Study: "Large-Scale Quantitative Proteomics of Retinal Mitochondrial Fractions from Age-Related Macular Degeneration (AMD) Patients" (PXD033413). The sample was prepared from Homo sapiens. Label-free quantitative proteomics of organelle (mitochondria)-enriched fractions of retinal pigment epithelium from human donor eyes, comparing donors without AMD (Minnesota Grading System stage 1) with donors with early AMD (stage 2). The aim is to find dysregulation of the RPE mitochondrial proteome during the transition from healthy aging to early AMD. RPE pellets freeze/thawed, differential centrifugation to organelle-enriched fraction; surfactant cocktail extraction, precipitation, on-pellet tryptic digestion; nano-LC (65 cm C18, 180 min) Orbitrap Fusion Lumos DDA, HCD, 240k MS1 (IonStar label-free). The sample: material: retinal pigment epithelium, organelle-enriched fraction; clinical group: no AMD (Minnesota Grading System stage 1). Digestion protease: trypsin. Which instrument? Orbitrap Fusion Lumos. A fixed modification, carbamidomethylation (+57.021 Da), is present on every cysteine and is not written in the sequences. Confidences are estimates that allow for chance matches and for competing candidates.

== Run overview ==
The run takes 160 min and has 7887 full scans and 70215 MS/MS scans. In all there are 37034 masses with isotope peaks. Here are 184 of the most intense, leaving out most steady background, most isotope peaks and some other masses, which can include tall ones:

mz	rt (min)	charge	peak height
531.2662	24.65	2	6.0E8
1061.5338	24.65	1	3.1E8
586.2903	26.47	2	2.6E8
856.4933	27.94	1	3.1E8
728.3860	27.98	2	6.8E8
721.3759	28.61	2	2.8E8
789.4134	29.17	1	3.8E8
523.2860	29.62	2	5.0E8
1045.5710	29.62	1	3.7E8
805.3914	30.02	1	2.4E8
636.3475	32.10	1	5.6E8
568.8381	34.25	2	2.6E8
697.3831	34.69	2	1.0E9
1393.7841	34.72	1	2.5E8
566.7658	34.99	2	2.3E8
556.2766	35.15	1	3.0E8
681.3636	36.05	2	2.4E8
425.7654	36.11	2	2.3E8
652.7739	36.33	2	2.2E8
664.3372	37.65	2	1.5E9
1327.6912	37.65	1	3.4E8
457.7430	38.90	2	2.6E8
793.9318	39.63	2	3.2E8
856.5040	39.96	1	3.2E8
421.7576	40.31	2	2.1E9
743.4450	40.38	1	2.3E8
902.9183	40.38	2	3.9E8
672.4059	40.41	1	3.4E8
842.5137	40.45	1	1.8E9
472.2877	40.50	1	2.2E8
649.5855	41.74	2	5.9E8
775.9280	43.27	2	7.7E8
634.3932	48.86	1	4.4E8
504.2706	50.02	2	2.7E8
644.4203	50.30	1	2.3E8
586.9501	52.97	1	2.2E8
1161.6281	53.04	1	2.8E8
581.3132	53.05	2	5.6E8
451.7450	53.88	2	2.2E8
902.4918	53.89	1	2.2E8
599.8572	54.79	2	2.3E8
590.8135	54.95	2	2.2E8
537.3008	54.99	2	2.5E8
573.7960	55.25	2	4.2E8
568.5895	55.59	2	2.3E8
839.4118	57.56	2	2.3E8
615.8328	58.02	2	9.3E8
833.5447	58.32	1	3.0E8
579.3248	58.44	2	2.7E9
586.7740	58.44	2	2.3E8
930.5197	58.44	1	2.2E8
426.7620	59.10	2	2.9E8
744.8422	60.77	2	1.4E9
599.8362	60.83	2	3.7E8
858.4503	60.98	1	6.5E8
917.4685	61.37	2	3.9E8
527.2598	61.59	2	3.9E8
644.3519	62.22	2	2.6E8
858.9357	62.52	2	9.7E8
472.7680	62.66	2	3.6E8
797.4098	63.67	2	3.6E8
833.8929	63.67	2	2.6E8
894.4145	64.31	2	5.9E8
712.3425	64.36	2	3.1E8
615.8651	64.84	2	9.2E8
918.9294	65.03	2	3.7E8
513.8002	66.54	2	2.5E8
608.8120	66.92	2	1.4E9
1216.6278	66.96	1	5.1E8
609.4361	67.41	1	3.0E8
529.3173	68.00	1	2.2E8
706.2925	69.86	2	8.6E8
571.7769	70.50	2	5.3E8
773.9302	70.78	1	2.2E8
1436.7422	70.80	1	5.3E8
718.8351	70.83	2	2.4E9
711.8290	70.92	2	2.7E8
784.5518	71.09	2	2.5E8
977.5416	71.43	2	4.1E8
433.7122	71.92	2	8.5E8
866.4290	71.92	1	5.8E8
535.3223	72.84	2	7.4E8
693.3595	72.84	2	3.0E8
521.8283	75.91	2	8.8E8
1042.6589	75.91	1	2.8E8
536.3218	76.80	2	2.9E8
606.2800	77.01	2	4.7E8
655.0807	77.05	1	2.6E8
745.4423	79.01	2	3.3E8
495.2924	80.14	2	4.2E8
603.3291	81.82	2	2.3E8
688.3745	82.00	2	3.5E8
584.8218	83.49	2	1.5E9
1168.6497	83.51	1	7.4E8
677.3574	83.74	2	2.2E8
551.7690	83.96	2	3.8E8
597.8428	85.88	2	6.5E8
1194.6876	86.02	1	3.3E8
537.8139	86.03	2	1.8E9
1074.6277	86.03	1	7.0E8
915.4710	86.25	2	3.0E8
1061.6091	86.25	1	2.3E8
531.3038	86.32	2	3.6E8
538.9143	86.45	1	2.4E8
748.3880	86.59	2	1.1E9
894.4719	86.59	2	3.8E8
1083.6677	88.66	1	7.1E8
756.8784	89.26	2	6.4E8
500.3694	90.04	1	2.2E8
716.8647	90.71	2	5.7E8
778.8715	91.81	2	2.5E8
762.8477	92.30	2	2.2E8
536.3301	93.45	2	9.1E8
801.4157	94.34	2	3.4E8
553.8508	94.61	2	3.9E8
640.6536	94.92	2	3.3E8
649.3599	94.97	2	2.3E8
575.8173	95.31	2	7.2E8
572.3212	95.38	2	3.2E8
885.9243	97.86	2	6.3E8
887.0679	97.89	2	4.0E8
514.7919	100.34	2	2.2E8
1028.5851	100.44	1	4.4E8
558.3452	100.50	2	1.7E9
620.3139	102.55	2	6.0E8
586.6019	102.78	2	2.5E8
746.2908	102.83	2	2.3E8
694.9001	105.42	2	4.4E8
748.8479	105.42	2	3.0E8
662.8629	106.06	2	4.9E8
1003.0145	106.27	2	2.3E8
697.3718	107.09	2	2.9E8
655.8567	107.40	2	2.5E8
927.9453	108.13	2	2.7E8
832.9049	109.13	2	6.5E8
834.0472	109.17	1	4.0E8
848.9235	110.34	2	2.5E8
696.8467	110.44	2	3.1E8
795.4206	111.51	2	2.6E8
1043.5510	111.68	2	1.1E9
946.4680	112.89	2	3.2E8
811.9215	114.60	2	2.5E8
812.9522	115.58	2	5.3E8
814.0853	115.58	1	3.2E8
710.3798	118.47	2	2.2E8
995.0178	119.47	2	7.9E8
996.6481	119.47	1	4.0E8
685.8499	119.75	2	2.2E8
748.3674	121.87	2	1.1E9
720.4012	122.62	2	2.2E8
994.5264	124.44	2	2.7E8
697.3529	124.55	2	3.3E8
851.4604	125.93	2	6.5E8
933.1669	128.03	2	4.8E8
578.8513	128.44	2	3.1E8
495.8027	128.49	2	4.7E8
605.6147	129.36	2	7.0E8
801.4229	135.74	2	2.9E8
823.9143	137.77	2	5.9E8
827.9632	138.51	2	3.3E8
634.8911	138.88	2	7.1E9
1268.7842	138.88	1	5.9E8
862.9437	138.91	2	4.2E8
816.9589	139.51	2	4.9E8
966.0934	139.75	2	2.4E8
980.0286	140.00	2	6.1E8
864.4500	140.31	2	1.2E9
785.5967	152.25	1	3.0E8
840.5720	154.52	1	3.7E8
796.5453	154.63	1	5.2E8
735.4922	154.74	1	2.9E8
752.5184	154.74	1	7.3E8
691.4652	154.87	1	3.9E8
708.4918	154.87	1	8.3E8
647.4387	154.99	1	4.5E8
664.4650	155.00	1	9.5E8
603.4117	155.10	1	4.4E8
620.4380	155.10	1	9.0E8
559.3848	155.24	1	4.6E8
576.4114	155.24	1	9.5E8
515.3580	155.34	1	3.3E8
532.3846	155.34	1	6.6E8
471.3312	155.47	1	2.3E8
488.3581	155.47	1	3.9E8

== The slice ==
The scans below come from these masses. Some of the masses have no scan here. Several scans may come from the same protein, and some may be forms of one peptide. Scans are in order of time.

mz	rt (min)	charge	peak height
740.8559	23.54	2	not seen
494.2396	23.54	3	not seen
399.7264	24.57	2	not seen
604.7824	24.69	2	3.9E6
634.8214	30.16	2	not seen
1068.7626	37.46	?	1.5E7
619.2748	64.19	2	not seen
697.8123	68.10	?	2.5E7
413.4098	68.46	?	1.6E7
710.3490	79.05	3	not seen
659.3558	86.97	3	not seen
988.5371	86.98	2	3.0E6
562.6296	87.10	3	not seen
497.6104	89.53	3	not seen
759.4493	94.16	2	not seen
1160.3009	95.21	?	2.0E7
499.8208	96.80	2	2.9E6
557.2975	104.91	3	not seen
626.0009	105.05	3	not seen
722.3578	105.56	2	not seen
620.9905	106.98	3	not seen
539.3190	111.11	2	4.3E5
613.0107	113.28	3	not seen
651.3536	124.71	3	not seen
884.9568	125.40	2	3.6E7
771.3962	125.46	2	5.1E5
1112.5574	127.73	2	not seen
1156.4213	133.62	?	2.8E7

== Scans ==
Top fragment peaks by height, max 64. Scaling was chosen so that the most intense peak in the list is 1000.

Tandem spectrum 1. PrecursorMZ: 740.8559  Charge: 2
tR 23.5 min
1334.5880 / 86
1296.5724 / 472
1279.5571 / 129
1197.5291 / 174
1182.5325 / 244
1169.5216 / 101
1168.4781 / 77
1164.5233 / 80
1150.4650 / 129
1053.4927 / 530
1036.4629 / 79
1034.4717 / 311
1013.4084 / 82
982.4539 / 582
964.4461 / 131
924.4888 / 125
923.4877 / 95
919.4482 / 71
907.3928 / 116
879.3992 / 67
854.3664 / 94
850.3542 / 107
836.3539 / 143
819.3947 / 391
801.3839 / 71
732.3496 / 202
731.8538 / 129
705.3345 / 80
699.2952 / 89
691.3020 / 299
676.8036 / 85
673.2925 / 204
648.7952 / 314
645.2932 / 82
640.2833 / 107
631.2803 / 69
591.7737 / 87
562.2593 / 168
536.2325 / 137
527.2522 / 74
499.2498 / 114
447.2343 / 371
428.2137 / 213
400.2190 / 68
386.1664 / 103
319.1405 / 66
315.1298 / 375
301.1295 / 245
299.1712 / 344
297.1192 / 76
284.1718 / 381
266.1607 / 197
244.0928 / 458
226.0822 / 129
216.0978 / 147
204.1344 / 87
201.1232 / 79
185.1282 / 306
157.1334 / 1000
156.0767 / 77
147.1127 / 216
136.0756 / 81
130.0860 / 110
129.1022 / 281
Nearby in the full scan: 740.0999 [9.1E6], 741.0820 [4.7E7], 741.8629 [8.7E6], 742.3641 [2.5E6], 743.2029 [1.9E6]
Peptide candidates:
- AINEAYKEDYHK: 99%
Source protein: Annexin A6 (ANXA6, P08133)
Explained peaks:
| m/z | ion |
|---|---|
| 157.1334 | a2 |
| 982.4539 | y7 |
| 1053.4927 | y8 |
| 1296.5724 | y10 |
| 244.0928 | int. NE |
| 819.3947 | y6 |
| 284.1718 | y2 |
| 315.1298 | int. NEA |
| 447.2343 | y3 |
| 299.1712 | b3 |
| 648.7952 | y10++ |
| 1034.4717 | b9 |
| 185.1282 | b2 |
| 691.3020 | y5 |
| 129.1022 | y1-H2O |
| 301.1295 | int. YH |
| 1182.5325 | y9 |
| 147.1127 | y1 |
| 428.2137 | b4 |
| 673.2925 | y5-H2O |
| 732.3496 | precursor-NH3++ |
| 266.1607 | y2-H2O |
| 1197.5291 | b10 |
| 562.2593 | y4 |
| 216.0978 | int. NE-CO |
| 536.2325 | int. YKED |
| 964.4461 | y7-H2O |
| 226.0822 | int. NE-H2O |
| 1279.5571 | y10-NH3 |
| 731.8538 | precursor-H2O++ |
| 499.2498 | b5 |
| 130.0860 | y1-NH3 |
| 640.2833 | y10-NH3++ |
| 591.7737 | y9++ |
| 1334.5880 | b11 |
| 645.2932 | b6-NH3 |
| 136.0756 | Imm-Y |
| 1164.5233 | y9-H2O |
| 705.3345 | y11++ |
| 1036.4629 | y8-NH3 |
| 297.1192 | int. NEA-H2O |
| 527.2522 | y8++ |
| 919.4482 | b8 |
| 801.3839 | y6-H2O |
| 400.2190 | a4 |

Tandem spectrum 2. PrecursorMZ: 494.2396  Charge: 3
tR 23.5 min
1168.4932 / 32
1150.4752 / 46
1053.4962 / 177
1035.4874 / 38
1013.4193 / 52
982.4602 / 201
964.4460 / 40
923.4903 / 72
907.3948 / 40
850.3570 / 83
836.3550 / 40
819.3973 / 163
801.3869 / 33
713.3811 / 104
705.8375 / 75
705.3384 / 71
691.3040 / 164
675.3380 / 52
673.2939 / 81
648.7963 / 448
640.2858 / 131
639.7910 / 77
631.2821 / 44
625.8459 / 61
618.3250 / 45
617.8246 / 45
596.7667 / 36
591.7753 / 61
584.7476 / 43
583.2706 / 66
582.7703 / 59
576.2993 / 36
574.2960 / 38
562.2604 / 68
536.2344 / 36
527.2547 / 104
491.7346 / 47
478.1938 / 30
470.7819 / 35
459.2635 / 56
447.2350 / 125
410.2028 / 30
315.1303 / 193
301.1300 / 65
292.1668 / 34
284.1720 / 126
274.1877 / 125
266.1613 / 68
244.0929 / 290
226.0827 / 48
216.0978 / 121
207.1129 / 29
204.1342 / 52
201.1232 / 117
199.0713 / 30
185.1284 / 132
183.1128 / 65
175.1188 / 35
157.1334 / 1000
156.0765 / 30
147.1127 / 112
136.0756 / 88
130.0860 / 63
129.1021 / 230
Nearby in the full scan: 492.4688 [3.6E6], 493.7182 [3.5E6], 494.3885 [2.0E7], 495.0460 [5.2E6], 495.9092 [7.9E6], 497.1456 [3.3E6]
Same neutral mass as scan 1, in a different charge state and at about the same time. The peaks in common include that scan's y5, y6, y7, y8, y8++, y9++, y10++ and y11++.
Peptide candidates:
- AINEAYKEDYHK: 99%
Source protein: Annexin A6 (ANXA6, P08133)
Explained peaks:
| m/z | ion |
|---|---|
| 157.1334 | a2 |
| 648.7963 | y10++ |
| 244.0929 | int. NE |
| 129.1021 | y1-H2O |
| 982.4602 | y7 |
| 315.1303 | int. NEA |
| 1053.4962 | y8 |
| 691.3040 | y5 |
| 819.3973 | y6 |
| 185.1284 | b2 |
| 640.2858 | y10-NH3++ |
| 284.1720 | y2 |
| 447.2350 | y3 |
| 216.0978 | int. NE-CO |
| 147.1127 | y1 |
| 527.2547 | y8++ |
| 136.0756 | Imm-Y |
| 673.2939 | y5-H2O |
| 639.7910 | y10-H2O++ |
| 705.8375 | y11++ isotope |
| 705.3384 | y11++ |
| 266.1613 | y2-H2O |
| 562.2604 | y4 |
| 583.2706 | y9-H2O++ isotope |
| 301.1300 | int. YH |
| 130.0860 | y1-NH3 |
| 591.7753 | y9++ |
| 582.7703 | y9-H2O++ |
| 226.0827 | int. NE-H2O |
| 491.7346 | y7++ |
| 964.4460 | y7-H2O |
| 1035.4874 | y8-H2O |
| 536.2344 | int. YKED |
| 292.1668 | int. YK |
| 801.3869 | y6-H2O |
| 410.2028 | y6++ |
| 478.1938 | int. NEAY |

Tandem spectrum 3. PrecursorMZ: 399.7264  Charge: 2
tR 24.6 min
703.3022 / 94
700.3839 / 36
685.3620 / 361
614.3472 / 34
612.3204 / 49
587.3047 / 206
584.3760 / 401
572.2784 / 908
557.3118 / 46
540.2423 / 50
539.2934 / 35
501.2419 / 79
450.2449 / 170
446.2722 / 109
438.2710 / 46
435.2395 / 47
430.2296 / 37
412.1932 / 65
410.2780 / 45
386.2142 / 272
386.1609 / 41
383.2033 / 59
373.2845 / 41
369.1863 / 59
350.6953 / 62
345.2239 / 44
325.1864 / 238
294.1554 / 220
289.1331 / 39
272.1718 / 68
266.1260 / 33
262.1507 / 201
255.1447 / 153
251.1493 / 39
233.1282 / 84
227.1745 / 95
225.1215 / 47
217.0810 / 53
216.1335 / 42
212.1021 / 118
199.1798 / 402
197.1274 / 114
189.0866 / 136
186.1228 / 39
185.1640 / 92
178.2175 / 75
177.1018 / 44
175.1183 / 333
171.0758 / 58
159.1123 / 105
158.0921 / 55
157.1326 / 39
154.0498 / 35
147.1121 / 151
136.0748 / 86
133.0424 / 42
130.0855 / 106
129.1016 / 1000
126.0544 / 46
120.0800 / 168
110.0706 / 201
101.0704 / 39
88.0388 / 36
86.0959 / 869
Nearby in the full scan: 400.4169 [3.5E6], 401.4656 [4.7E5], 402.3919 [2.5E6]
Peptide candidates:
- ILADNPR: 99%
Source protein: Enoyl-CoA delta isomerase 1, mitochondrial (ECI1, P42126)
Explained peaks:
| m/z | ion |
|---|---|
| 572.2784 | y5 |
| 86.0959 | Imm-L/I |
| 199.1798 | a2 |
| 685.3620 | y6 |
| 175.1183 | y1 |
| 386.2142 | y3 |
| 255.1447 | y2-NH3 |
| 212.1021 | int. NP |
| 227.1745 | b2 |
| 501.2419 | y4 |
| 272.1718 | y2 |
| 369.1863 | y3-NH3 |
| 158.0921 | y1-NH3 |
| 88.0388 | Imm-D |

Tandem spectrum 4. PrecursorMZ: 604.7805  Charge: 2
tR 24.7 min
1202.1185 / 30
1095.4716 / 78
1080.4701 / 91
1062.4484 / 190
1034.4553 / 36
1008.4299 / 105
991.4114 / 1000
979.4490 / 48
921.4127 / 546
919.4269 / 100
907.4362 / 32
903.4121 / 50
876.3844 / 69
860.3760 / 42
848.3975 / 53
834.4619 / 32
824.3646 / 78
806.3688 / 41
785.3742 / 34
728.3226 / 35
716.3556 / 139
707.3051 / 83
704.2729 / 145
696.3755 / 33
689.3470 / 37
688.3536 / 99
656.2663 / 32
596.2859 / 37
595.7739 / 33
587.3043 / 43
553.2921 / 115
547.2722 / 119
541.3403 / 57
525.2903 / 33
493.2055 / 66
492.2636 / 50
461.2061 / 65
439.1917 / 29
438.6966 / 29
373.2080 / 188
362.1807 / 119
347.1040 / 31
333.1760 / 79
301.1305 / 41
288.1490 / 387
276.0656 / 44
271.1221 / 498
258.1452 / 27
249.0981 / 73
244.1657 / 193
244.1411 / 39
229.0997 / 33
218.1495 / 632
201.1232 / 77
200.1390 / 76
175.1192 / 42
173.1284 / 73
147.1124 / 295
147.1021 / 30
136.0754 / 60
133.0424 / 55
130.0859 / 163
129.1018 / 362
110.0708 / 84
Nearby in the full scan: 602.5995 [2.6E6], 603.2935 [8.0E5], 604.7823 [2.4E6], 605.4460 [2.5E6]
Peptide candidates:
- MRPPAYCDAK: 99%
Source protein: Annexin A6 (ANXA6, P08133)
Explained peaks:
| m/z | ion |
|---|---|
| 991.4114 | b8 |
| 218.1495 | y2 |
| 921.4127 | y8 |
| 271.1221 | b2-NH3 |
| 288.1490 | b2 |
| 129.1018 | y1-H2O |
| 147.1124 | y1 |
| 1062.4484 | b9 |
| 130.0859 | y1-NH3 |
| 704.2729 | int. PPAYCD |
| 716.3556 | b6 |
| 553.2921 | b5 |
| 333.1760 | y3 |
| 824.3646 | y7 |
| 201.1232 | y2-NH3 |
| 200.1390 | y2-H2O |
| 876.3844 | b7 |
| 493.2055 | y4 |
| 461.2061 | y8++ |
| 136.0754 | Imm-Y |
| 133.0424 | Imm-C(cam) |
| 903.4121 | y8-H2O |
| 276.0656 | int. CD |
| 1034.4553 | a9 |
| 595.7739 | precursor-H2O++ |
| 656.2663 | y5 |
| 347.1040 | int. CDA |
| 438.6966 | b7++ |

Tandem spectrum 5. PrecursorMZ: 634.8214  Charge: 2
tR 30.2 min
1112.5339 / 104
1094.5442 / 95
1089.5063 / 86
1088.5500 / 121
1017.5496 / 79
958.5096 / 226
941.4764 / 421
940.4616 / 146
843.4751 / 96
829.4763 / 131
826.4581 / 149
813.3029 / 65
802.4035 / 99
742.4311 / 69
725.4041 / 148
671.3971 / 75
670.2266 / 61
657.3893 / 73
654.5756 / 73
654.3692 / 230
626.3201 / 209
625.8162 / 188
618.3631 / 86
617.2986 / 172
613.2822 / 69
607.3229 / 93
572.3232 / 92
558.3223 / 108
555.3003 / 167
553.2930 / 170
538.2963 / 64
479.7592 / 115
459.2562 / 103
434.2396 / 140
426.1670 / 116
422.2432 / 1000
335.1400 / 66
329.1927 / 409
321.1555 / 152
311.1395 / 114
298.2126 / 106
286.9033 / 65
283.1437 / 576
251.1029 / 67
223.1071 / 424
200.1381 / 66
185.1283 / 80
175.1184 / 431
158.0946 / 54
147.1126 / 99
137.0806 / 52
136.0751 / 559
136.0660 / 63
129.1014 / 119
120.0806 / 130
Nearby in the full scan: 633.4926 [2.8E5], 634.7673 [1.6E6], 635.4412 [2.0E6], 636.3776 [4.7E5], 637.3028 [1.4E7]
Peptide candidates:
- YFDTAVSRPGR: 99%
Source protein: HLA class I histocompatibility antigen, C alpha chain (HLA-C, P10321)
Explained peaks:
| m/z | ion |
|---|---|
| 422.2432 | y8++ |
| 283.1437 | a2 |
| 136.0751 | Imm-Y |
| 175.1184 | y1 |
| 941.4764 | y9-NH3 |
| 329.1927 | y3 |
| 654.3692 | y6-NH3 |
| 958.5096 | y9 |
| 626.3201 | precursor-NH3++ |
| 625.8162 | precursor-H2O++ |
| 553.2930 | y10++ |
| 555.3003 | y5-NH3 |
| 826.4581 | y8-NH3 |
| 725.4041 | y7-NH3 |
| 940.4616 | b8 |
| 120.0806 | Imm-F |
| 1088.5500 | y10-NH3 |
| 426.1670 | b3 |
| 479.7592 | y9++ |
| 311.1395 | b2 |
| 843.4751 | y8 |
| 1094.5442 | b10 |
| 572.3232 | y5 |
| 671.3971 | y6 |
| 742.4311 | y7 |
| 158.0946 | y1-NH3 |
| 137.0806 | Imm-Y isotope |

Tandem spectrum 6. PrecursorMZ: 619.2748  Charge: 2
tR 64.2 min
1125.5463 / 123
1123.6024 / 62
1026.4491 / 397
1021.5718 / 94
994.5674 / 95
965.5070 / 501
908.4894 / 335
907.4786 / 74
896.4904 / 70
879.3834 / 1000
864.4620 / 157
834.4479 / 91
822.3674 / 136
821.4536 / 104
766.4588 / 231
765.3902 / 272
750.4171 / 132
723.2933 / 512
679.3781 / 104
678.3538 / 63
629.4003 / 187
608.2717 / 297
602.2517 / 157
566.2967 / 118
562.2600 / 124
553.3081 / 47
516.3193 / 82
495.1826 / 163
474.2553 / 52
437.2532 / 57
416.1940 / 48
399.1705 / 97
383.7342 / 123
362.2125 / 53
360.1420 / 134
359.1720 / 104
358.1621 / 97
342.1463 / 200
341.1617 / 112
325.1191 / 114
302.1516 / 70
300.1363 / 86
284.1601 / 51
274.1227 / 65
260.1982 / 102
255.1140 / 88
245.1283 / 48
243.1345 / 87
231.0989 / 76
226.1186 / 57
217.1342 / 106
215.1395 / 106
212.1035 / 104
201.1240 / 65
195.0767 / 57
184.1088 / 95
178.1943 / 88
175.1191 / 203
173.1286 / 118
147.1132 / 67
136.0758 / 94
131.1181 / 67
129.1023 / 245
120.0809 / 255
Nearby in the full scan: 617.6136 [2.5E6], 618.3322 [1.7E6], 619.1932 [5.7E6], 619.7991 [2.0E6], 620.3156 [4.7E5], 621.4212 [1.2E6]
Peptide candidates:
- NPFGVDICCR: 99%
Source protein: Carbohydrate sulfotransferase 11 (CHST11, Q9NPF2)
Explained peaks:
| m/z | ion |
|---|---|
| 879.3834 | y7 |
| 723.2933 | y5 |
| 1026.4491 | y8 |
| 608.2717 | y4 |
| 120.0809 | Imm-F |
| 175.1191 | y1 |
| 342.1463 | b3-NH3 |
| 495.1826 | y3 |
| 822.3674 | y6 |
| 562.2600 | y9++ |
| 341.1617 | b3-H2O |
| 217.1342 | int. PF-CO |
| 212.1035 | b2 |
| 359.1720 | b3 |
| 399.1705 | b4-NH3 |
| 184.1088 | a2 |
| 302.1516 | int. PFG |
| 274.1227 | int. IC |
| 195.0767 | b2-NH3 |
| 416.1940 | b4 |
| 245.1283 | int. PF |

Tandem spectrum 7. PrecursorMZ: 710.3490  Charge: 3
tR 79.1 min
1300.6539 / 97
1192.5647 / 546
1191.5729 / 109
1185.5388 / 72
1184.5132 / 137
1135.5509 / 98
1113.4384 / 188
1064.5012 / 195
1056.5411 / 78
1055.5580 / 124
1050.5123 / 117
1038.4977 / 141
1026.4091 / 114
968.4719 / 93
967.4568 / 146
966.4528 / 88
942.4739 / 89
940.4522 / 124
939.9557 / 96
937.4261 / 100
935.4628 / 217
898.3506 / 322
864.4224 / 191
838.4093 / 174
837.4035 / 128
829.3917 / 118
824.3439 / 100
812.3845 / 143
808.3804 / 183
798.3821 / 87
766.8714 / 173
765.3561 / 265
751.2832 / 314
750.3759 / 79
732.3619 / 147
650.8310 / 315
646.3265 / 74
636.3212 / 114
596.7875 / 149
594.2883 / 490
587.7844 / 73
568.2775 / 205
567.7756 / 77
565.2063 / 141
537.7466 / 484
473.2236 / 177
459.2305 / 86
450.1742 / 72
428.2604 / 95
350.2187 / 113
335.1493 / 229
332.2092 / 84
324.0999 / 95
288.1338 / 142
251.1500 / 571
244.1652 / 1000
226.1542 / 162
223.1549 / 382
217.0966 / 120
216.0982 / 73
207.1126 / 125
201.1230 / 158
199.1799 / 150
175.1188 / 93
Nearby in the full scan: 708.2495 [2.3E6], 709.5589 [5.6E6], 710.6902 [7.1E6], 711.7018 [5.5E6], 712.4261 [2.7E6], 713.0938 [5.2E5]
Peptide candidates:
- HLVVDEDHELIYCYVPK: 99%
Source protein: Carbohydrate sulfotransferase 11 (CHST11, Q9NPF2)
Explained peaks:
| m/z | ion |
|---|---|
| 244.1652 | y2 |
| 251.1500 | b2 |
| 594.2883 | b10++ |
| 537.7466 | b9++ |
| 223.1549 | a2 |
| 650.8310 | b11++ |
| 808.3804 | b7 |
| 473.2236 | b8++ |
| 226.1542 | y2-H2O |
| 732.3619 | b12++ |
| 812.3845 | b13++ |
| 940.4522 | y15++ isotope |
| 1055.5580 | y8 |
| 829.3917 | y6 |
| 350.2187 | b3 |
| 1300.6539 | b11 |
| 939.9557 | y15++ |
| 324.0999 | int. YC |
| 942.4739 | y7 |
| 332.2092 | b3-H2O |
Probable co-eluting peptide: FSASQFWDDCR, 2+, precursor 709.79. Ions: y1 175.1188, y2 335.1493, y3 450.1742, y4 565.2063, y5 751.2832, y6 898.3506, y7 1026.4091, y8 1113.4384

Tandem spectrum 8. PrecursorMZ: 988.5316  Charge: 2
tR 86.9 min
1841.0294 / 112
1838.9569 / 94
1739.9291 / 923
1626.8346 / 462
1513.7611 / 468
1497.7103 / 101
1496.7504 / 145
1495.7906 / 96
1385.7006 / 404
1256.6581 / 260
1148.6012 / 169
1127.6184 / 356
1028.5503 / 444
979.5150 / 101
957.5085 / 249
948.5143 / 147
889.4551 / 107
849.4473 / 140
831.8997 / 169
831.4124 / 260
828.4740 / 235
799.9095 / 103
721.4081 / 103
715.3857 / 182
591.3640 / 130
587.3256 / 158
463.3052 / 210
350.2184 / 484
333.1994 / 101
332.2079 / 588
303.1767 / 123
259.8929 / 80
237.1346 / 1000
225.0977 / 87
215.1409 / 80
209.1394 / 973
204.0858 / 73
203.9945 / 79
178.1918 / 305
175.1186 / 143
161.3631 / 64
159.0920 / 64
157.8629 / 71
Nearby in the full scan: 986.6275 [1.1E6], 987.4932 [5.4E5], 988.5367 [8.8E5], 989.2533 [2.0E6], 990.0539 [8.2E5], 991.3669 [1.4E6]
Peptide candidates:
- HVLLQEEVAELQGQVQR: 99%
Source protein: Protein GOLM2 (GOLM2, Q6P4E1)
Explained peaks:
| m/z | ion |
|---|---|
| 237.1346 | b2 |
| 209.1394 | a2 |
| 1739.9291 | y15 |
| 332.2079 | b3-H2O |
| 350.2184 | b3 |
| 1513.7611 | y13 |
| 1626.8346 | y14 |
| 1028.5503 | y9 |
| 1385.7006 | y12 |
| 1127.6184 | y10 |
| 1256.6581 | y11 |
| 957.5085 | y8 |
| 828.4740 | y7 |
| 463.3052 | b4 |
| 715.3857 | y6 |
| 1148.6012 | b10 |
| 587.3256 | y5 |
| 948.5143 | b8 |
| 175.1186 | y1 |
| 849.4473 | b7 |
| 591.3640 | b5 |
| 303.1767 | y2 |

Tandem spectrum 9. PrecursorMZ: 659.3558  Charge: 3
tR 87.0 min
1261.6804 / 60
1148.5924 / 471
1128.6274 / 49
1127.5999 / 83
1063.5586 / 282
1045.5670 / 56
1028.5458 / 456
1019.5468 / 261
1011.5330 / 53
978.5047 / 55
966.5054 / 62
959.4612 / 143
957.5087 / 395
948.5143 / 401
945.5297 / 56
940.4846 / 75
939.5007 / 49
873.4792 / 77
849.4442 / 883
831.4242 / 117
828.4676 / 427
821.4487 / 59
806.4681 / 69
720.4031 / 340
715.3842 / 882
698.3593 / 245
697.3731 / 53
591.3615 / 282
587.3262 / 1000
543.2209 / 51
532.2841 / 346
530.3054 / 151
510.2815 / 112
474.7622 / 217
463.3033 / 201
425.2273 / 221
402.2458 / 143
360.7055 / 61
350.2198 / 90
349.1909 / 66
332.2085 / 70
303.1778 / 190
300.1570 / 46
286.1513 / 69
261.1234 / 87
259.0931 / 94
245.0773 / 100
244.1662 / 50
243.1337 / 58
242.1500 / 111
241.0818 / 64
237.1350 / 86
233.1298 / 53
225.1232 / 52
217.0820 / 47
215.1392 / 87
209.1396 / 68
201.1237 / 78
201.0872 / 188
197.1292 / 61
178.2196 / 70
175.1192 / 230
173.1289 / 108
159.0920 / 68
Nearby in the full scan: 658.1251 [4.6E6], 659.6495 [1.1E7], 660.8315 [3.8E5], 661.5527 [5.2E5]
Same neutral mass as scan 8, at another charge and at about the same time. The peaks in common include that scan's b10, y1, y2, y5, y6, y7, y8 and y9.
Peptide candidates:
- HVLLQEEVAELQGQVQR: 99%
Source protein: Protein GOLM2 (GOLM2, Q6P4E1)
Explained peaks:
| m/z | ion |
|---|---|
| 587.3262 | y5 |
| 849.4442 | b7 |
| 715.3842 | y6 |
| 1148.5924 | b10 |
| 1028.5458 | y9 |
| 828.4676 | y7 |
| 948.5143 | b8 |
| 957.5087 | y8 |
| 720.4031 | b6 |
| 591.3615 | b5 |
| 1019.5468 | b9 |
| 698.3593 | y6-NH3 |
| 175.1192 | y1 |
| 425.2273 | b7++ |
| 474.7622 | b8++ |
| 463.3033 | b4 |
| 303.1778 | y2 |
| 201.0872 | int. AE |
| 530.3054 | y4 |
| 402.2458 | y3 |
| 510.2815 | b9++ |
| 242.1500 | int. LQ |
| 259.0931 | int. EE |
| 350.2198 | b3 |
| 215.1392 | int. EL-CO |
| 237.1350 | b2 |
| 940.4846 | y8-NH3 |
| 332.2085 | b3-H2O |
| 286.1513 | y2-NH3 |
| 209.1396 | a2 |
| 241.0818 | int. EE-H2O |
| 360.7055 | b6++ |
| 1261.6804 | b11 |
| 821.4487 | a7 |
| 243.1337 | int. EL |
| 225.1232 | int. EL-H2O |
| 939.5007 | y8-H2O |
| 300.1570 | int. EVA |

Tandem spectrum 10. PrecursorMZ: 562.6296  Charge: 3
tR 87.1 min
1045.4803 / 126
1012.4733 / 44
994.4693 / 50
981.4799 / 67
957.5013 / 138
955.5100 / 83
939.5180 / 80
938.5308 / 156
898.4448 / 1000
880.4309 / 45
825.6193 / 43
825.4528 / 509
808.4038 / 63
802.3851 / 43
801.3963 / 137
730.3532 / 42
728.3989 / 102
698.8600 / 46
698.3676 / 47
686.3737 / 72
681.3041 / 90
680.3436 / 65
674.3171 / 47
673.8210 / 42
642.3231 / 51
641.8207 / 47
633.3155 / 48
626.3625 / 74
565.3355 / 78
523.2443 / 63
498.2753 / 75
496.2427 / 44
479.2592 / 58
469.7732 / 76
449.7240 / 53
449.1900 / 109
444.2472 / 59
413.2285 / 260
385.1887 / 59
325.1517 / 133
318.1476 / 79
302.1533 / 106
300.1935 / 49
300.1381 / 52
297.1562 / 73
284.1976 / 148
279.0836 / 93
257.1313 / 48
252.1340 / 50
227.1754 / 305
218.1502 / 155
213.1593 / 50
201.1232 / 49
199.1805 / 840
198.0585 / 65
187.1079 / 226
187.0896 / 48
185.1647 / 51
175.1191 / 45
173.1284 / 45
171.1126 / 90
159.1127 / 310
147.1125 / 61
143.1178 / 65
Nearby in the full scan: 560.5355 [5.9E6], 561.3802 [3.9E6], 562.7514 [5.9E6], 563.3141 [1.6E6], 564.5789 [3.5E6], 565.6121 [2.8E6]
Peptide candidates:
- LILGLMM(+15.99)PPAHYDAK: 99%
Source protein: Annexin A6 (ANXA6, P08133)
Explained peaks:
| m/z | ion |
|---|---|
| 898.4448 | y8 |
| 199.1805 | a2 |
| 227.1754 | b2 |
| 218.1502 | y2 |
| 284.1976 | int. ILG |
| 801.3963 | y7 |
| 1045.4803 | y9 |
| 449.1900 | int. GLMM(+15.99) |
| 302.1533 | int. GLM |
| 681.3041 | int. PPAHYD |
| 981.4799 | y9-CH4SO |
| 523.2443 | y9++ |
| 147.1125 | y1 |
| 449.7240 | y8++ |
| 642.3231 | y12-CH4SO++ isotope |
| 201.1232 | y2-NH3 |
| 641.8207 | y12-CH4SO++ |
| 674.3171 | y12++ isotope |
| 880.4309 | y8-H2O |
| 496.2427 | y4 |
| 673.8210 | y12++ |
| 730.3532 | y13++ |

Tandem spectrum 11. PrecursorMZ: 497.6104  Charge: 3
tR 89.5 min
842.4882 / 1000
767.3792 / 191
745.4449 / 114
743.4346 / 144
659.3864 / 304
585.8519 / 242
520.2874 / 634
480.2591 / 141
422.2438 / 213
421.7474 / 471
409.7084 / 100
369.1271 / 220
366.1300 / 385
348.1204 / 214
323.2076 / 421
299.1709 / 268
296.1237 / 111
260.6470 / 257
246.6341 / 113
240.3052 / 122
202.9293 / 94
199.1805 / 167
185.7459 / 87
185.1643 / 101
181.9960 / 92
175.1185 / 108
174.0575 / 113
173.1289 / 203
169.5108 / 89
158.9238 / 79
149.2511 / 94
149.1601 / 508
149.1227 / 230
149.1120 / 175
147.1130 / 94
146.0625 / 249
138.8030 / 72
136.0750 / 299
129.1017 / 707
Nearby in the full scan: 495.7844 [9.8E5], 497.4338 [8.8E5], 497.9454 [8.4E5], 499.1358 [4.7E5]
Peptide candidates:
- (+42.01)-MFSLKPPKPTFR: 99%
Source protein: Myotubularin-related protein 10 (MTMR10, Q9NXD2)
Explained peaks:
| m/z | ion |
|---|---|
| 842.4882 | y7 |
| 520.2874 | y4 |
| 421.7474 | y7++ |
| 323.2076 | int. KPP |
| 659.3864 | y11++ |
| 260.6470 | y4++ |
| 146.0625 | a1 |
| 585.8519 | y10++ |
| 174.0575 | b1 |
| 175.1185 | y1 |

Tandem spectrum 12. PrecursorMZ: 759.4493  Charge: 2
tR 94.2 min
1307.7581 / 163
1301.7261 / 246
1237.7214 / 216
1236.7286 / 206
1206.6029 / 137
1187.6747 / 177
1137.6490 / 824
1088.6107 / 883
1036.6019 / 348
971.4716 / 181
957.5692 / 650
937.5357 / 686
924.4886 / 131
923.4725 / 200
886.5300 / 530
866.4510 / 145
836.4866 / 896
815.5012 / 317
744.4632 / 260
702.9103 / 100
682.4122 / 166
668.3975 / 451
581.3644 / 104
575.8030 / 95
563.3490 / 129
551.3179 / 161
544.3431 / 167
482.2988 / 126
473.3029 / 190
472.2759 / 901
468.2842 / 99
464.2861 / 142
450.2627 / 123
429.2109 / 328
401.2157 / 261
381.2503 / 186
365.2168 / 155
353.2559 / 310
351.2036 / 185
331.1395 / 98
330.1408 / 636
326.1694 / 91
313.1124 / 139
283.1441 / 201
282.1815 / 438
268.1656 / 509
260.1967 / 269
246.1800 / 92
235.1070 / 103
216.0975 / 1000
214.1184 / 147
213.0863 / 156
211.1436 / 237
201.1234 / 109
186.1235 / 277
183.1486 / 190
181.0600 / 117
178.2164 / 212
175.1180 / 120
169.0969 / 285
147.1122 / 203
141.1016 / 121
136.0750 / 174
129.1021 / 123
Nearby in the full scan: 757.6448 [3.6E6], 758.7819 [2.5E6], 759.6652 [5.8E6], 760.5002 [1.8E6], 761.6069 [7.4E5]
Peptide candidates:
- LPAVTVTPAPVPDIK: 99%
Source protein: Sodium/potassium/calcium exchanger 1 (SLC24A1, O60721)
Explained peaks:
| m/z | ion |
|---|---|
| 472.2759 | y4 |
| 836.4866 | y8 |
| 1137.6490 | y11 |
| 937.5357 | y9 |
| 268.1656 | int. PAV |
| 668.3975 | y6 |
| 282.1815 | b3 |
| 1036.6019 | y10 |
| 353.2559 | a4 |
| 260.1967 | y2 |
| 211.1436 | b2 |
| 1237.7214 | y12 isotope |
| 1236.7286 | y12 |
| 147.1122 | y1 |
| 183.1486 | a2 |
| 381.2503 | b4 |
| 682.4122 | b7 |
| 1307.7581 | y13 |
| 365.2168 | int. PAPV |
| 464.2861 | b5-H2O |
| 563.3490 | b6-H2O |
| 482.2988 | b5 |
| 129.1021 | y1-H2O |
| 581.3644 | b6 |
| 702.9103 | y14++ |
| 468.2842 | int. PAVTV |
| 326.1694 | int. PDI |
Probable co-eluting peptide: SQNVMAAASIANIVK, 2+, precursor 758.91. Ions: b2 216.0975, y2 246.1800, b3 330.1408, b4 429.2109, y5 544.3431, y7 744.4632, y8 815.5012, y9 886.5300, y10 957.5692, y11 1088.6107, y12 1187.6747, y13 1301.7261

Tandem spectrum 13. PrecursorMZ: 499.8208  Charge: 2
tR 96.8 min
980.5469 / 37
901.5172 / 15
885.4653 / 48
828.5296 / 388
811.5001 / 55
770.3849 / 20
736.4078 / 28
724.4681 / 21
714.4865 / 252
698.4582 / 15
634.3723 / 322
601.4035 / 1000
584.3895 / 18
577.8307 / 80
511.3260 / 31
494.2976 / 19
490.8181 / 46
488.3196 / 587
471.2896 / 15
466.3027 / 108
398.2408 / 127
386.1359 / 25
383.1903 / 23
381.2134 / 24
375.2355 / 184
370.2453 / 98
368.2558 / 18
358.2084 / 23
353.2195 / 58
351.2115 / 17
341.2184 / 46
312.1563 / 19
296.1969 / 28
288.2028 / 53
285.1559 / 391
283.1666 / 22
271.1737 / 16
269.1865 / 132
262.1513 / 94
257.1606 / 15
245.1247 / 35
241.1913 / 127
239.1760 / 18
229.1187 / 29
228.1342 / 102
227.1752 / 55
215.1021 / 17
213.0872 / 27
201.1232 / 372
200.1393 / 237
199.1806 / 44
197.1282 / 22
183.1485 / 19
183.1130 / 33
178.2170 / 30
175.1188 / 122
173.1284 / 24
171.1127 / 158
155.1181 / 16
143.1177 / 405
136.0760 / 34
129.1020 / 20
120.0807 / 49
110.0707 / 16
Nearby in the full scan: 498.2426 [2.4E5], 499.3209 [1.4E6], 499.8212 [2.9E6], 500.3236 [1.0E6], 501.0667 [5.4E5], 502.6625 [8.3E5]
Peptide candidates:
- GLNIILISR: 99%
Source protein: Inactive hydroxysteroid dehydrogenase-like protein 1 (HSDL1, Q3SXM5)
Explained peaks:
| m/z | ion |
|---|---|
| 601.4035 | y5 |
| 488.3196 | y4 |
| 143.1177 | a2 |
| 285.1559 | b3 |
| 828.5296 | y7 |
| 201.1232 | int. IS |
| 714.4865 | y6 |
| 200.1393 | int. LN-CO |
| 375.2355 | y3 |
| 171.1127 | b2 |
| 398.2408 | b4 |
| 175.1188 | y1 |
| 228.1342 | int. LN |
| 370.2453 | a4 |
| 262.1513 | y2 |
| 227.1752 | int. II |
| 811.5001 | y7-NH3 |
| 341.2184 | int. LNI |
| 490.8181 | precursor-H2O++ |
| 199.1806 | int. II-CO |
| 245.1247 | y2-NH3 |
| 183.1130 | int. IS-H2O |
| 511.3260 | b5 |
| 173.1284 | int. IS-CO |
| 381.2134 | b4-NH3 |
| 358.2084 | y3-NH3 |
| 494.2976 | b5-NH3 |
| 471.2896 | y4-NH3 |
| 257.1606 | a3 |

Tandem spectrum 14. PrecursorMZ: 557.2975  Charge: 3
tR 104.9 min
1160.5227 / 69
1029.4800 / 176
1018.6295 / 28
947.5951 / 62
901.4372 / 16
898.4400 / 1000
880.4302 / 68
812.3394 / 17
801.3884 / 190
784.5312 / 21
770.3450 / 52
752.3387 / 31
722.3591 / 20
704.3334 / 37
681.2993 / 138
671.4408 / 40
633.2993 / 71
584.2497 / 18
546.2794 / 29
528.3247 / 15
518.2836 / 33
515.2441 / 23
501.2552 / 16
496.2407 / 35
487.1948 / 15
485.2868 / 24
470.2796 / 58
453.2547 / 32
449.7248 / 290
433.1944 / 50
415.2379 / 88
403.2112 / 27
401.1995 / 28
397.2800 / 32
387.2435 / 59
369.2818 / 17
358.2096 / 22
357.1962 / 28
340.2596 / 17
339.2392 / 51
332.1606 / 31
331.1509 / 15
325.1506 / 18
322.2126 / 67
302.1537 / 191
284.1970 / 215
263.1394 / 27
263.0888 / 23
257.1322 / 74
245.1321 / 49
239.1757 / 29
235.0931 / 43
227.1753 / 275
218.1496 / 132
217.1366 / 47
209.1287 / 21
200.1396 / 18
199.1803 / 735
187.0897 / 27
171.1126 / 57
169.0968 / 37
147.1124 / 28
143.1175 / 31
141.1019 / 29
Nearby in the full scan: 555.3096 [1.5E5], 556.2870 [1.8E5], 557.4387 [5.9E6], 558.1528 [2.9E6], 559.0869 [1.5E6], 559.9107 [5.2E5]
Against scan 10, the neutral mass is about 16.00 Da lighter. The peaks in common include scan 10's b2, y1, y2, y4, y7, y8 and y8++. Shifted by that mass, divided by the ion's charge: that scan's y9 to 1029.4800, y9++ to 515.2441, y13++ to 722.3591.
Peptide candidates:
- LILGLMMPPAHYDAK: 99%
Source protein: Annexin A6 (ANXA6, P08133)
Explained peaks:
| m/z | ion |
|---|---|
| 898.4400 | y8 |
| 199.1803 | a2 |
| 449.7248 | y8++ |
| 227.1753 | b2 |
| 284.1970 | int. ILG |
| 302.1537 | int. GLM |
| 801.3884 | y7 |
| 1029.4800 | y9 |
| 681.2993 | int. PPAHYD |
| 218.1496 | y2 |
| 415.2379 | int. LGLM |
| 633.2993 | y5 |
| 1160.5227 | y10 |
| 880.4302 | y8-H2O |
| 171.1126 | int. LG |
| 433.1944 | int. GLMM |
| 245.1321 | int. LM |
| 217.1366 | int. LM-CO |
| 235.0931 | int. MM-CO |
| 169.0968 | int. PA |
| 704.3334 | y6 |
| 496.2407 | y4 |
| 397.2800 | b4 |
| 143.1175 | int. LG-CO |
| 141.1019 | int. PA-CO |
| 401.1995 | y7++ |
| 147.1124 | y1 |
| 403.2112 | int. PPAH |
| 263.0888 | int. MM |
| 515.2441 | y9++ |
| 722.3591 | y13++ |
| 584.2497 | int. PAHYD |
| 200.1396 | y2-H2O |
| 340.2596 | b3 |
| 487.1948 | int. AHYD |

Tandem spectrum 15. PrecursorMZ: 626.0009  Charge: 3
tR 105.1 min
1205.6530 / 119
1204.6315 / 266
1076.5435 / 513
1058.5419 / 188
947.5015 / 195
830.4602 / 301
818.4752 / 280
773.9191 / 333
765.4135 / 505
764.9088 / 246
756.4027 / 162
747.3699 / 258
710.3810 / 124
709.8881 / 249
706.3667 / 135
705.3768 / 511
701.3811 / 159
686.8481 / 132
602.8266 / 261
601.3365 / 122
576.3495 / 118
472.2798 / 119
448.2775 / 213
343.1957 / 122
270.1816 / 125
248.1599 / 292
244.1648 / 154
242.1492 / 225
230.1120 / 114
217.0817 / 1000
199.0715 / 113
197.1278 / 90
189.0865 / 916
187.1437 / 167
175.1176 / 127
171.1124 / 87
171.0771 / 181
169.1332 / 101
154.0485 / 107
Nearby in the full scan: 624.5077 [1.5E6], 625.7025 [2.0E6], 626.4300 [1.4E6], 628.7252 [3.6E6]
Peptide candidates:
- SEIQTLKEEIEQSLTK: 99%
Source protein: E3 ubiquitin/ISG15 ligase TRIM25 (TRIM25, Q14258)
Explained peaks:
| m/z | ion |
|---|---|
| 217.0817 | b2 |
| 189.0865 | a2 |
| 1076.5435 | y9 |
| 705.3768 | y6 |
| 765.4135 | y13-NH3++ |
| 773.9191 | y13++ |
| 830.4602 | y14++ |
| 248.1599 | y2 |
| 1204.6315 | y10 |
| 602.8266 | y10++ |
| 709.8881 | y12++ |
| 764.9088 | y13-H2O++ |
| 242.1492 | int. IQ |
| 448.2775 | y4 |
| 947.5015 | y8 |
| 1058.5419 | b9 |
| 701.3811 | y12-NH3++ |
| 343.1957 | int. IQT |
| 230.1120 | int. QT |
| 199.0715 | b2-H2O |

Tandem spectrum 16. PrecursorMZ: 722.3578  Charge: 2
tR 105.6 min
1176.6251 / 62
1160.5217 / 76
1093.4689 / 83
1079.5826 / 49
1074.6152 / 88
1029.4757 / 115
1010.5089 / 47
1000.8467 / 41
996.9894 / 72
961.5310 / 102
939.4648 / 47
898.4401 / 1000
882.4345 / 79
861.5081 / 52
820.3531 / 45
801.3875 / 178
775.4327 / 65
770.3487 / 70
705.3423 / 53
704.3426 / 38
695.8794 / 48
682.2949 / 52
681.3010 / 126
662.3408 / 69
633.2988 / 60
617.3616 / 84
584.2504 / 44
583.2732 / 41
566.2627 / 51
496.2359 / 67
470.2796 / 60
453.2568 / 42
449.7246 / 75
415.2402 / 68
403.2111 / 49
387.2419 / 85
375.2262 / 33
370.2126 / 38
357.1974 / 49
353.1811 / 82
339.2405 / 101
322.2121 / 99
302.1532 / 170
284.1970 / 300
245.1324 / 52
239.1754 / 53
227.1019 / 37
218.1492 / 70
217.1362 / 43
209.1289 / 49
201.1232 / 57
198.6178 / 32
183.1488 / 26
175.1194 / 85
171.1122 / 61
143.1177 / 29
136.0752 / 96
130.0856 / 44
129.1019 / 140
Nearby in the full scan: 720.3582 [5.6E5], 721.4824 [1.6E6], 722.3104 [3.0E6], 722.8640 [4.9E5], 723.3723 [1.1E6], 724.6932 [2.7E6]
Against scan 14, the neutral mass is about 226.17 Da lighter. Recurring here: that scan's y4, y5, y6, y7, y8, y8++, y9 and y10. Moved by the same mass: that scan's b4 to 171.1122 (b2 here).
Peptide candidates:
- LGLMMPPAHYDAK: 99%
Source protein: Annexin A6 (ANXA6, P08133)
Explained peaks:
| m/z | ion |
|---|---|
| 898.4401 | y8 |
| 284.1970 | b3 |
| 801.3875 | y7 |
| 302.1532 | int. GLM |
| 129.1019 | y1-H2O |
| 681.3010 | int. PPAHYD |
| 1029.4757 | y9 |
| 136.0752 | Imm-Y |
| 387.2419 | a4 |
| 1160.5217 | y10 |
| 449.7246 | y8++ |
| 218.1492 | y2 |
| 415.2402 | b4 |
| 496.2359 | y4 |
| 171.1122 | b2 |
| 633.2988 | y5 |
| 201.1232 | y2-NH3 |
| 245.1324 | int. LM |
| 403.2111 | int. PPAH |
| 130.0856 | y1-NH3 |
| 217.1362 | int. LM-CO |
| 704.3426 | y6 |
| 143.1177 | a2 |

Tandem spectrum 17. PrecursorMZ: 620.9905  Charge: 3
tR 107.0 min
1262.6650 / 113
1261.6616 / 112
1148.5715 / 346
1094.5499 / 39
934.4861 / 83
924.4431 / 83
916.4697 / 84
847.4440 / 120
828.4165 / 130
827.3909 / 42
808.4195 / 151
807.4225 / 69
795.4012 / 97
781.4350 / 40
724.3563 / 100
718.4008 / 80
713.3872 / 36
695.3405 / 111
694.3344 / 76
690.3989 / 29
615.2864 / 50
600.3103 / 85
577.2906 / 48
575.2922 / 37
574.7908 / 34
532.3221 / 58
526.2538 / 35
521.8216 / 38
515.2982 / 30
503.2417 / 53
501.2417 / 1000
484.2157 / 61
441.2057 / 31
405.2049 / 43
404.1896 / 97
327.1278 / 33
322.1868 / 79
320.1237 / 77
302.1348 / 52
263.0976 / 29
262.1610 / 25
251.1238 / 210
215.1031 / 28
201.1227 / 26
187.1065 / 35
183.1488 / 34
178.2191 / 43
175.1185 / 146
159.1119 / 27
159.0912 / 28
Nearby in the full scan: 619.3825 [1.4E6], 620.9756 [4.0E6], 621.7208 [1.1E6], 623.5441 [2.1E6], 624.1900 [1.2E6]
Peptide candidates:
- ALHPLWESVDLVPGGDR: 99%
Source protein: Carbonic anhydrase 5B, mitochondrial (CA5B, Q9Y2D0)
Explained peaks:
| m/z | ion |
|---|---|
| 501.2417 | y5 |
| 1148.5715 | b10 |
| 251.1238 | y5++ |
| 175.1185 | y1 |
| 828.4165 | y8 |
| 847.4440 | b7 |
| 1262.6650 | b11 isotope |
| 1261.6616 | b11 |
| 404.1896 | y4 |
| 600.3103 | y6 |
| 916.4697 | b8-H2O |
| 934.4861 | b8 |
| 718.4008 | b6 |
| 322.1868 | b3 |
| 484.2157 | y5-NH3 |
| 532.3221 | b5 |
| 302.1348 | int. SVD |
| 575.2922 | b10++ isotope |
| 713.3872 | y7 |
| 187.1065 | int. SV |
| 574.7908 | b10++ |
| 327.1278 | int. PGGD |
| 215.1031 | int. VD |
| 159.0912 | Imm-W |
| 159.1119 | int. SV-CO |

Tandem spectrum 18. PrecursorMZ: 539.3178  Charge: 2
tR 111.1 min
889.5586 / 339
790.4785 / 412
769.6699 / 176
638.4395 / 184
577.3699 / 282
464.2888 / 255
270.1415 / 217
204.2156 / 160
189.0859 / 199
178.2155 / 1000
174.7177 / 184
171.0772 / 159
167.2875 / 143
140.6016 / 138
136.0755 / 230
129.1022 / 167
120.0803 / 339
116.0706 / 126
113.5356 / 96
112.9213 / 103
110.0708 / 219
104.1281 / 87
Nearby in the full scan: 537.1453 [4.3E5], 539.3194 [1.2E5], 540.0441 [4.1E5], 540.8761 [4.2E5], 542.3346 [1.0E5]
Peptide candidates:
- STVNVLGFLK: 90%
Source protein: Receptor-type tyrosine-protein phosphatase gamma (PTPRG, P23470)
Explained peaks:
| m/z | ion |
|---|---|
| 790.4785 | y7 |
| 889.5586 | y8 |
| 120.0803 | Imm-F |
| 577.3699 | y5 |
| 464.2888 | y4 |
| 270.1415 | b3-H2O |
| 189.0859 | b2 |
| 129.1022 | y1-H2O |
| 171.0772 | b2-H2O |

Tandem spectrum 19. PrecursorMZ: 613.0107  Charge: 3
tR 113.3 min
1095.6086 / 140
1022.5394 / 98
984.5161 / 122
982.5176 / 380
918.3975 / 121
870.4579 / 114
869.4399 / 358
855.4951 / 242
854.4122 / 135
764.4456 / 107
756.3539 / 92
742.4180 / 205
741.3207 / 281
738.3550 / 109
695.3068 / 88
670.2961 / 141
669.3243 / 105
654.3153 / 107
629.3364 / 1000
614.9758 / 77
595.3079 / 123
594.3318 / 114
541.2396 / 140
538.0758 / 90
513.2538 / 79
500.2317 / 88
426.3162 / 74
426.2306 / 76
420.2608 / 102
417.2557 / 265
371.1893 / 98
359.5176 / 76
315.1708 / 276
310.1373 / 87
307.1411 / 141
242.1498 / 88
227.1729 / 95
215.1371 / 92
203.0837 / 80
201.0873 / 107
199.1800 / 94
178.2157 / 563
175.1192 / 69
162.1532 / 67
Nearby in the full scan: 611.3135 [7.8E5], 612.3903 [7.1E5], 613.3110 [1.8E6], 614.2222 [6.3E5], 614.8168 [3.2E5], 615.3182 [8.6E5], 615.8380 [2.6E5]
Peptide candidates:
- PPDPYVSLLLLPDKNR: 99%
Source protein: Extended synaptotagmin-1 (ESYT1, Q9BSJ8)
Explained peaks:
| m/z | ion |
|---|---|
| 629.3364 | y5 |
| 982.5176 | b9 |
| 869.4399 | b8 |
| 315.1708 | y5++ |
| 417.2557 | y3 |
| 855.4951 | y7 |
| 742.4180 | y6 |
| 1095.6086 | b10 |
| 738.3550 | b7-H2O |
| 764.4456 | y13++ |
| 669.3243 | b6 |
| 227.1729 | int. LL |
| 199.1800 | int. LL-CO |
| 756.3539 | b7 |
| 310.1373 | b3 |
| 175.1192 | y1 |

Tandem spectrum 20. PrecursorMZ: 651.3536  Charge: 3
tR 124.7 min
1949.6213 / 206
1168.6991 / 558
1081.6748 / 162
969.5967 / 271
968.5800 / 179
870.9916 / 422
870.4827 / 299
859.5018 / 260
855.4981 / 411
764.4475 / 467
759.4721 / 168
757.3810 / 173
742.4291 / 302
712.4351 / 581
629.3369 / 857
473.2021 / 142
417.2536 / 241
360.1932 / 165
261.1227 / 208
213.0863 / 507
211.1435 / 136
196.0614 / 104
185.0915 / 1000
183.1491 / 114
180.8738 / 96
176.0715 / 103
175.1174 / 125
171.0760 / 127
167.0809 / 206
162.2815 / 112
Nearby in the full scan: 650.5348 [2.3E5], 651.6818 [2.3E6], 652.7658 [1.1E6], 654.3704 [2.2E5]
Against scan 19, the neutral mass is about 115.03 Da heavier. Shared peaks include scan 19's y1, y3, y5, y6, y7 and y13++.
Peptide candidates:
- DPPDPYVSLLLLPDKNR: 99%
Source protein: Extended synaptotagmin-1 (ESYT1, Q9BSJ8)
Explained peaks:
| m/z | ion |
|---|---|
| 185.0915 | a2 |
| 629.3369 | y5 |
| 1168.6991 | y10 |
| 213.0863 | b2 |
| 764.4475 | y13++ |
| 870.9916 | y15++ isotope |
| 855.4981 | y7 |
| 742.4291 | y6 |
| 870.4827 | y15++ |
| 417.2536 | y3 |
| 261.1227 | int. PY |
| 968.5800 | y8 |
| 1081.6748 | y9 |
| 473.2021 | int. PDPY |
| 211.1435 | int. LP |
| 175.1174 | y1 |
| 183.1491 | int. LP-CO |

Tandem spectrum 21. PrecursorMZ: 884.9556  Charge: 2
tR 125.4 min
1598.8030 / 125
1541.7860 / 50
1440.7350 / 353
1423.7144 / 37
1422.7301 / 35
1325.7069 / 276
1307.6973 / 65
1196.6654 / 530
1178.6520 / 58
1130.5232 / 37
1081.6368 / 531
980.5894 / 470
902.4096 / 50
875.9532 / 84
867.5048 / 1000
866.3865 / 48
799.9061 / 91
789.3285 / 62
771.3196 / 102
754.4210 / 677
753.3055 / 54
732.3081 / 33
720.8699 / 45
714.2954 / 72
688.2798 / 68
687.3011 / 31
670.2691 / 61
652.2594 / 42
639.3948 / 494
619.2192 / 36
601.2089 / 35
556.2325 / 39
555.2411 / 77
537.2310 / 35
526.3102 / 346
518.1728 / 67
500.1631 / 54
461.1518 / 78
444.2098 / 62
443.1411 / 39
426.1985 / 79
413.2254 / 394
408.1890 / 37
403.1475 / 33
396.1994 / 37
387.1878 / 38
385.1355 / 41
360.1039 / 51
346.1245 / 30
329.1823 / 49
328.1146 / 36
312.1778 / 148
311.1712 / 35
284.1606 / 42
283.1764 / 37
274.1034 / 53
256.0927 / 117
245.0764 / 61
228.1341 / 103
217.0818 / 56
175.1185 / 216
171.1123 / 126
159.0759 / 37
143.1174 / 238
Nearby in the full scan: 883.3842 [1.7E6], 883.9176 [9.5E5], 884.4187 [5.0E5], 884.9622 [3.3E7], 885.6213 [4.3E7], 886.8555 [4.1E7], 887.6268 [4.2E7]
Peptide candidates:
- GLGTDEDTIIDIITHR: 99%
Source protein: Annexin A6 (ANXA6, P08133)
Explained peaks:
| m/z | ion |
|---|---|
| 867.5048 | y7 |
| 754.4210 | y6 |
| 1081.6368 | y9 |
| 1196.6654 | y10 |
| 639.3948 | y5 |
| 980.5894 | y8 |
| 413.2254 | y3 |
| 1440.7350 | y12 |
| 526.3102 | y4 |
| 1325.7069 | y11 |
| 143.1174 | a2 |
| 175.1185 | y1 |
| 312.1778 | y2 |
| 171.1123 | b2 |
| 1598.8030 | y14 |
| 256.0927 | int. GTD-H2O |
| 228.1341 | b3 |
| 771.3196 | b8-H2O |
| 799.9061 | y14++ |
| 875.9532 | precursor-H2O++ |
| 426.1985 | b5-H2O |
| 461.1518 | int. TDED |
| 555.2411 | b6-H2O |
| 688.2798 | b7 |
| 1307.6973 | y11-H2O |
| 444.2098 | b5 |
| 789.3285 | b8 |
| 670.2691 | b7-H2O |
| 245.0764 | int. DE |
| 1178.6520 | y10-H2O |
| 217.0818 | int. TD |
| 274.1034 | int. GTD |
| 360.1039 | int. DED |
| 1541.7860 | y13 |
| 902.4096 | b9 |
| 329.1823 | b4 |
| 720.8699 | y12++ |
| 387.1878 | int. LGTD |
| 159.0759 | int. GT |
| 1423.7144 | y12-NH3 |
| 396.1994 | y3-NH3 |
| 1130.5232 | b11 |
| 328.1146 | int. TDE-H2O |
| 1422.7301 | y12-H2O |
| 311.1712 | b4-H2O |
| 403.1475 | int. GTDE |
| 346.1245 | int. TDE |

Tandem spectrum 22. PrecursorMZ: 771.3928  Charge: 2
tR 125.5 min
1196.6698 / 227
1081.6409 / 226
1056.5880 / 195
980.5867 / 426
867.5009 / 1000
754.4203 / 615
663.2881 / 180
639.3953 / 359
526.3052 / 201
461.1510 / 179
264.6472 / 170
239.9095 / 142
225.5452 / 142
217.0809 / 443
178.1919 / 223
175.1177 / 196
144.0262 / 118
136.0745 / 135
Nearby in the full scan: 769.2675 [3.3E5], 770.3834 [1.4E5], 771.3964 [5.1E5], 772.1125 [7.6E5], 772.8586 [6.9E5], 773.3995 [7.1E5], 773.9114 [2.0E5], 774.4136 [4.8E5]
Relative to scan 21, the neutral mass is about 227.13 Da lighter. Recurring here: that scan's y1, y4, y5, y6, y7, y8, y9 and y10. Shifted by that mass: that scan's b5 to 217.0809 (b2 here), b7 to 461.1510 (b4 here).
Peptide candidates:
- TDEDTIIDIITHR: 99%
Source protein: Annexin A6 (ANXA6, P08133)
Explained peaks:
| m/z | ion |
|---|---|
| 867.5009 | y7 |
| 754.4203 | y6 |
| 217.0809 | b2 |
| 980.5867 | y8 |
| 639.3953 | y5 |
| 1196.6698 | y10 |
| 1081.6409 | y9 |
| 526.3052 | y4 |
| 175.1177 | y1 |
| 461.1510 | b4 |

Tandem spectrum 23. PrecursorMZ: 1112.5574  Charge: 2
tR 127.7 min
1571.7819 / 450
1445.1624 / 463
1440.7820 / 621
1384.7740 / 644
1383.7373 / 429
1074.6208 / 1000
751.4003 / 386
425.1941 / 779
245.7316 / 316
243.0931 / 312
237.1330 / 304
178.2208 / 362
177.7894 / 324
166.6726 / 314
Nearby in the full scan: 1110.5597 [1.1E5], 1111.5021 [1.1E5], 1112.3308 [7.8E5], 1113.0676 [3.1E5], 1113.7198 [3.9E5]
Peptide candidates:
- WTHVEMGPPDPILGVTEAFK: 90%
Source protein: Aspartate aminotransferase, mitochondrial (GOT2, P00505)
Explained peaks:
| m/z | ion |
|---|---|
| 1074.6208 | y10 |
| 425.1941 | b3 |
| 1440.7820 | y14 |
| 751.4003 | y7 |
| 237.1330 | int. HV |

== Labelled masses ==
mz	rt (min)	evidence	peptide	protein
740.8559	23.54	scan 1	AINEAYKEDYHK	ANXA6
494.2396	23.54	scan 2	AINEAYKEDYHK	ANXA6
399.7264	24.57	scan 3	ILADNPR	ECI1
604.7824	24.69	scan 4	MRPPAYCDAK	ANXA6
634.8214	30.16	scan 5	YFDTAVSRPGR	HLA-C
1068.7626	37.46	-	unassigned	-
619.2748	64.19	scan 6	NPFGVDICCR	CHST11
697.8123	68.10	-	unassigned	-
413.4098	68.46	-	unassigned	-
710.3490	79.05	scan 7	HLVVDEDHELIYCYVPK	CHST11
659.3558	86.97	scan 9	HVLLQEEVAELQGQVQR	GOLM2
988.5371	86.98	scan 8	HVLLQEEVAELQGQVQR	GOLM2
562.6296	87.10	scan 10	LILGLMM(+15.99)PPAHYDAK	ANXA6
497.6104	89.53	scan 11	(+42.01)-MFSLKPPKPTFR	MTMR10
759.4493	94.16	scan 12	LPAVTVTPAPVPDIK	SLC24A1
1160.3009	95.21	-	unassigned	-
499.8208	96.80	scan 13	GLNIILISR	HSDL1
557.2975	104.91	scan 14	LILGLMMPPAHYDAK	ANXA6
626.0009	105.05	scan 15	SEIQTLKEEIEQSLTK	TRIM25
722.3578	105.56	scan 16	LGLMMPPAHYDAK	ANXA6
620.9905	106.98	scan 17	ALHPLWESVDLVPGGDR	CA5B
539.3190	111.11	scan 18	STVNVLGFLK	PTPRG
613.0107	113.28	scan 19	PPDPYVSLLLLPDKNR	ESYT1
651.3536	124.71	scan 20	DPPDPYVSLLLLPDKNR	ESYT1
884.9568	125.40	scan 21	GLGTDEDTIIDIITHR	ANXA6
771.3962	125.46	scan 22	TDEDTIIDIITHR	ANXA6
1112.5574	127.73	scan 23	WTHVEMGPPDPILGVTEAFK	GOT2
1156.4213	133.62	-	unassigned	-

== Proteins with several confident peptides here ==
- Scans 1, 2, 4, 10, 14, 16, 21 and 22: 6 peptides of Annexin A6 (ANXA6, P08133). These scans cover residues 90-99, 378-393, 428-442 and 472-483 of its 673 residues.
- Scans 6 and 7: 2 peptides of Carbohydrate sulfotransferase 11 (CHST11, Q9NPF2). These scans cover residues 44-53 and 109-125 of its 352 residues.
- Scans 19 and 20: 2 peptides of Extended synaptotagmin-1 (ESYT1, Q9BSJ8). These scans cover residues 1004-1020 of its 1104 residues.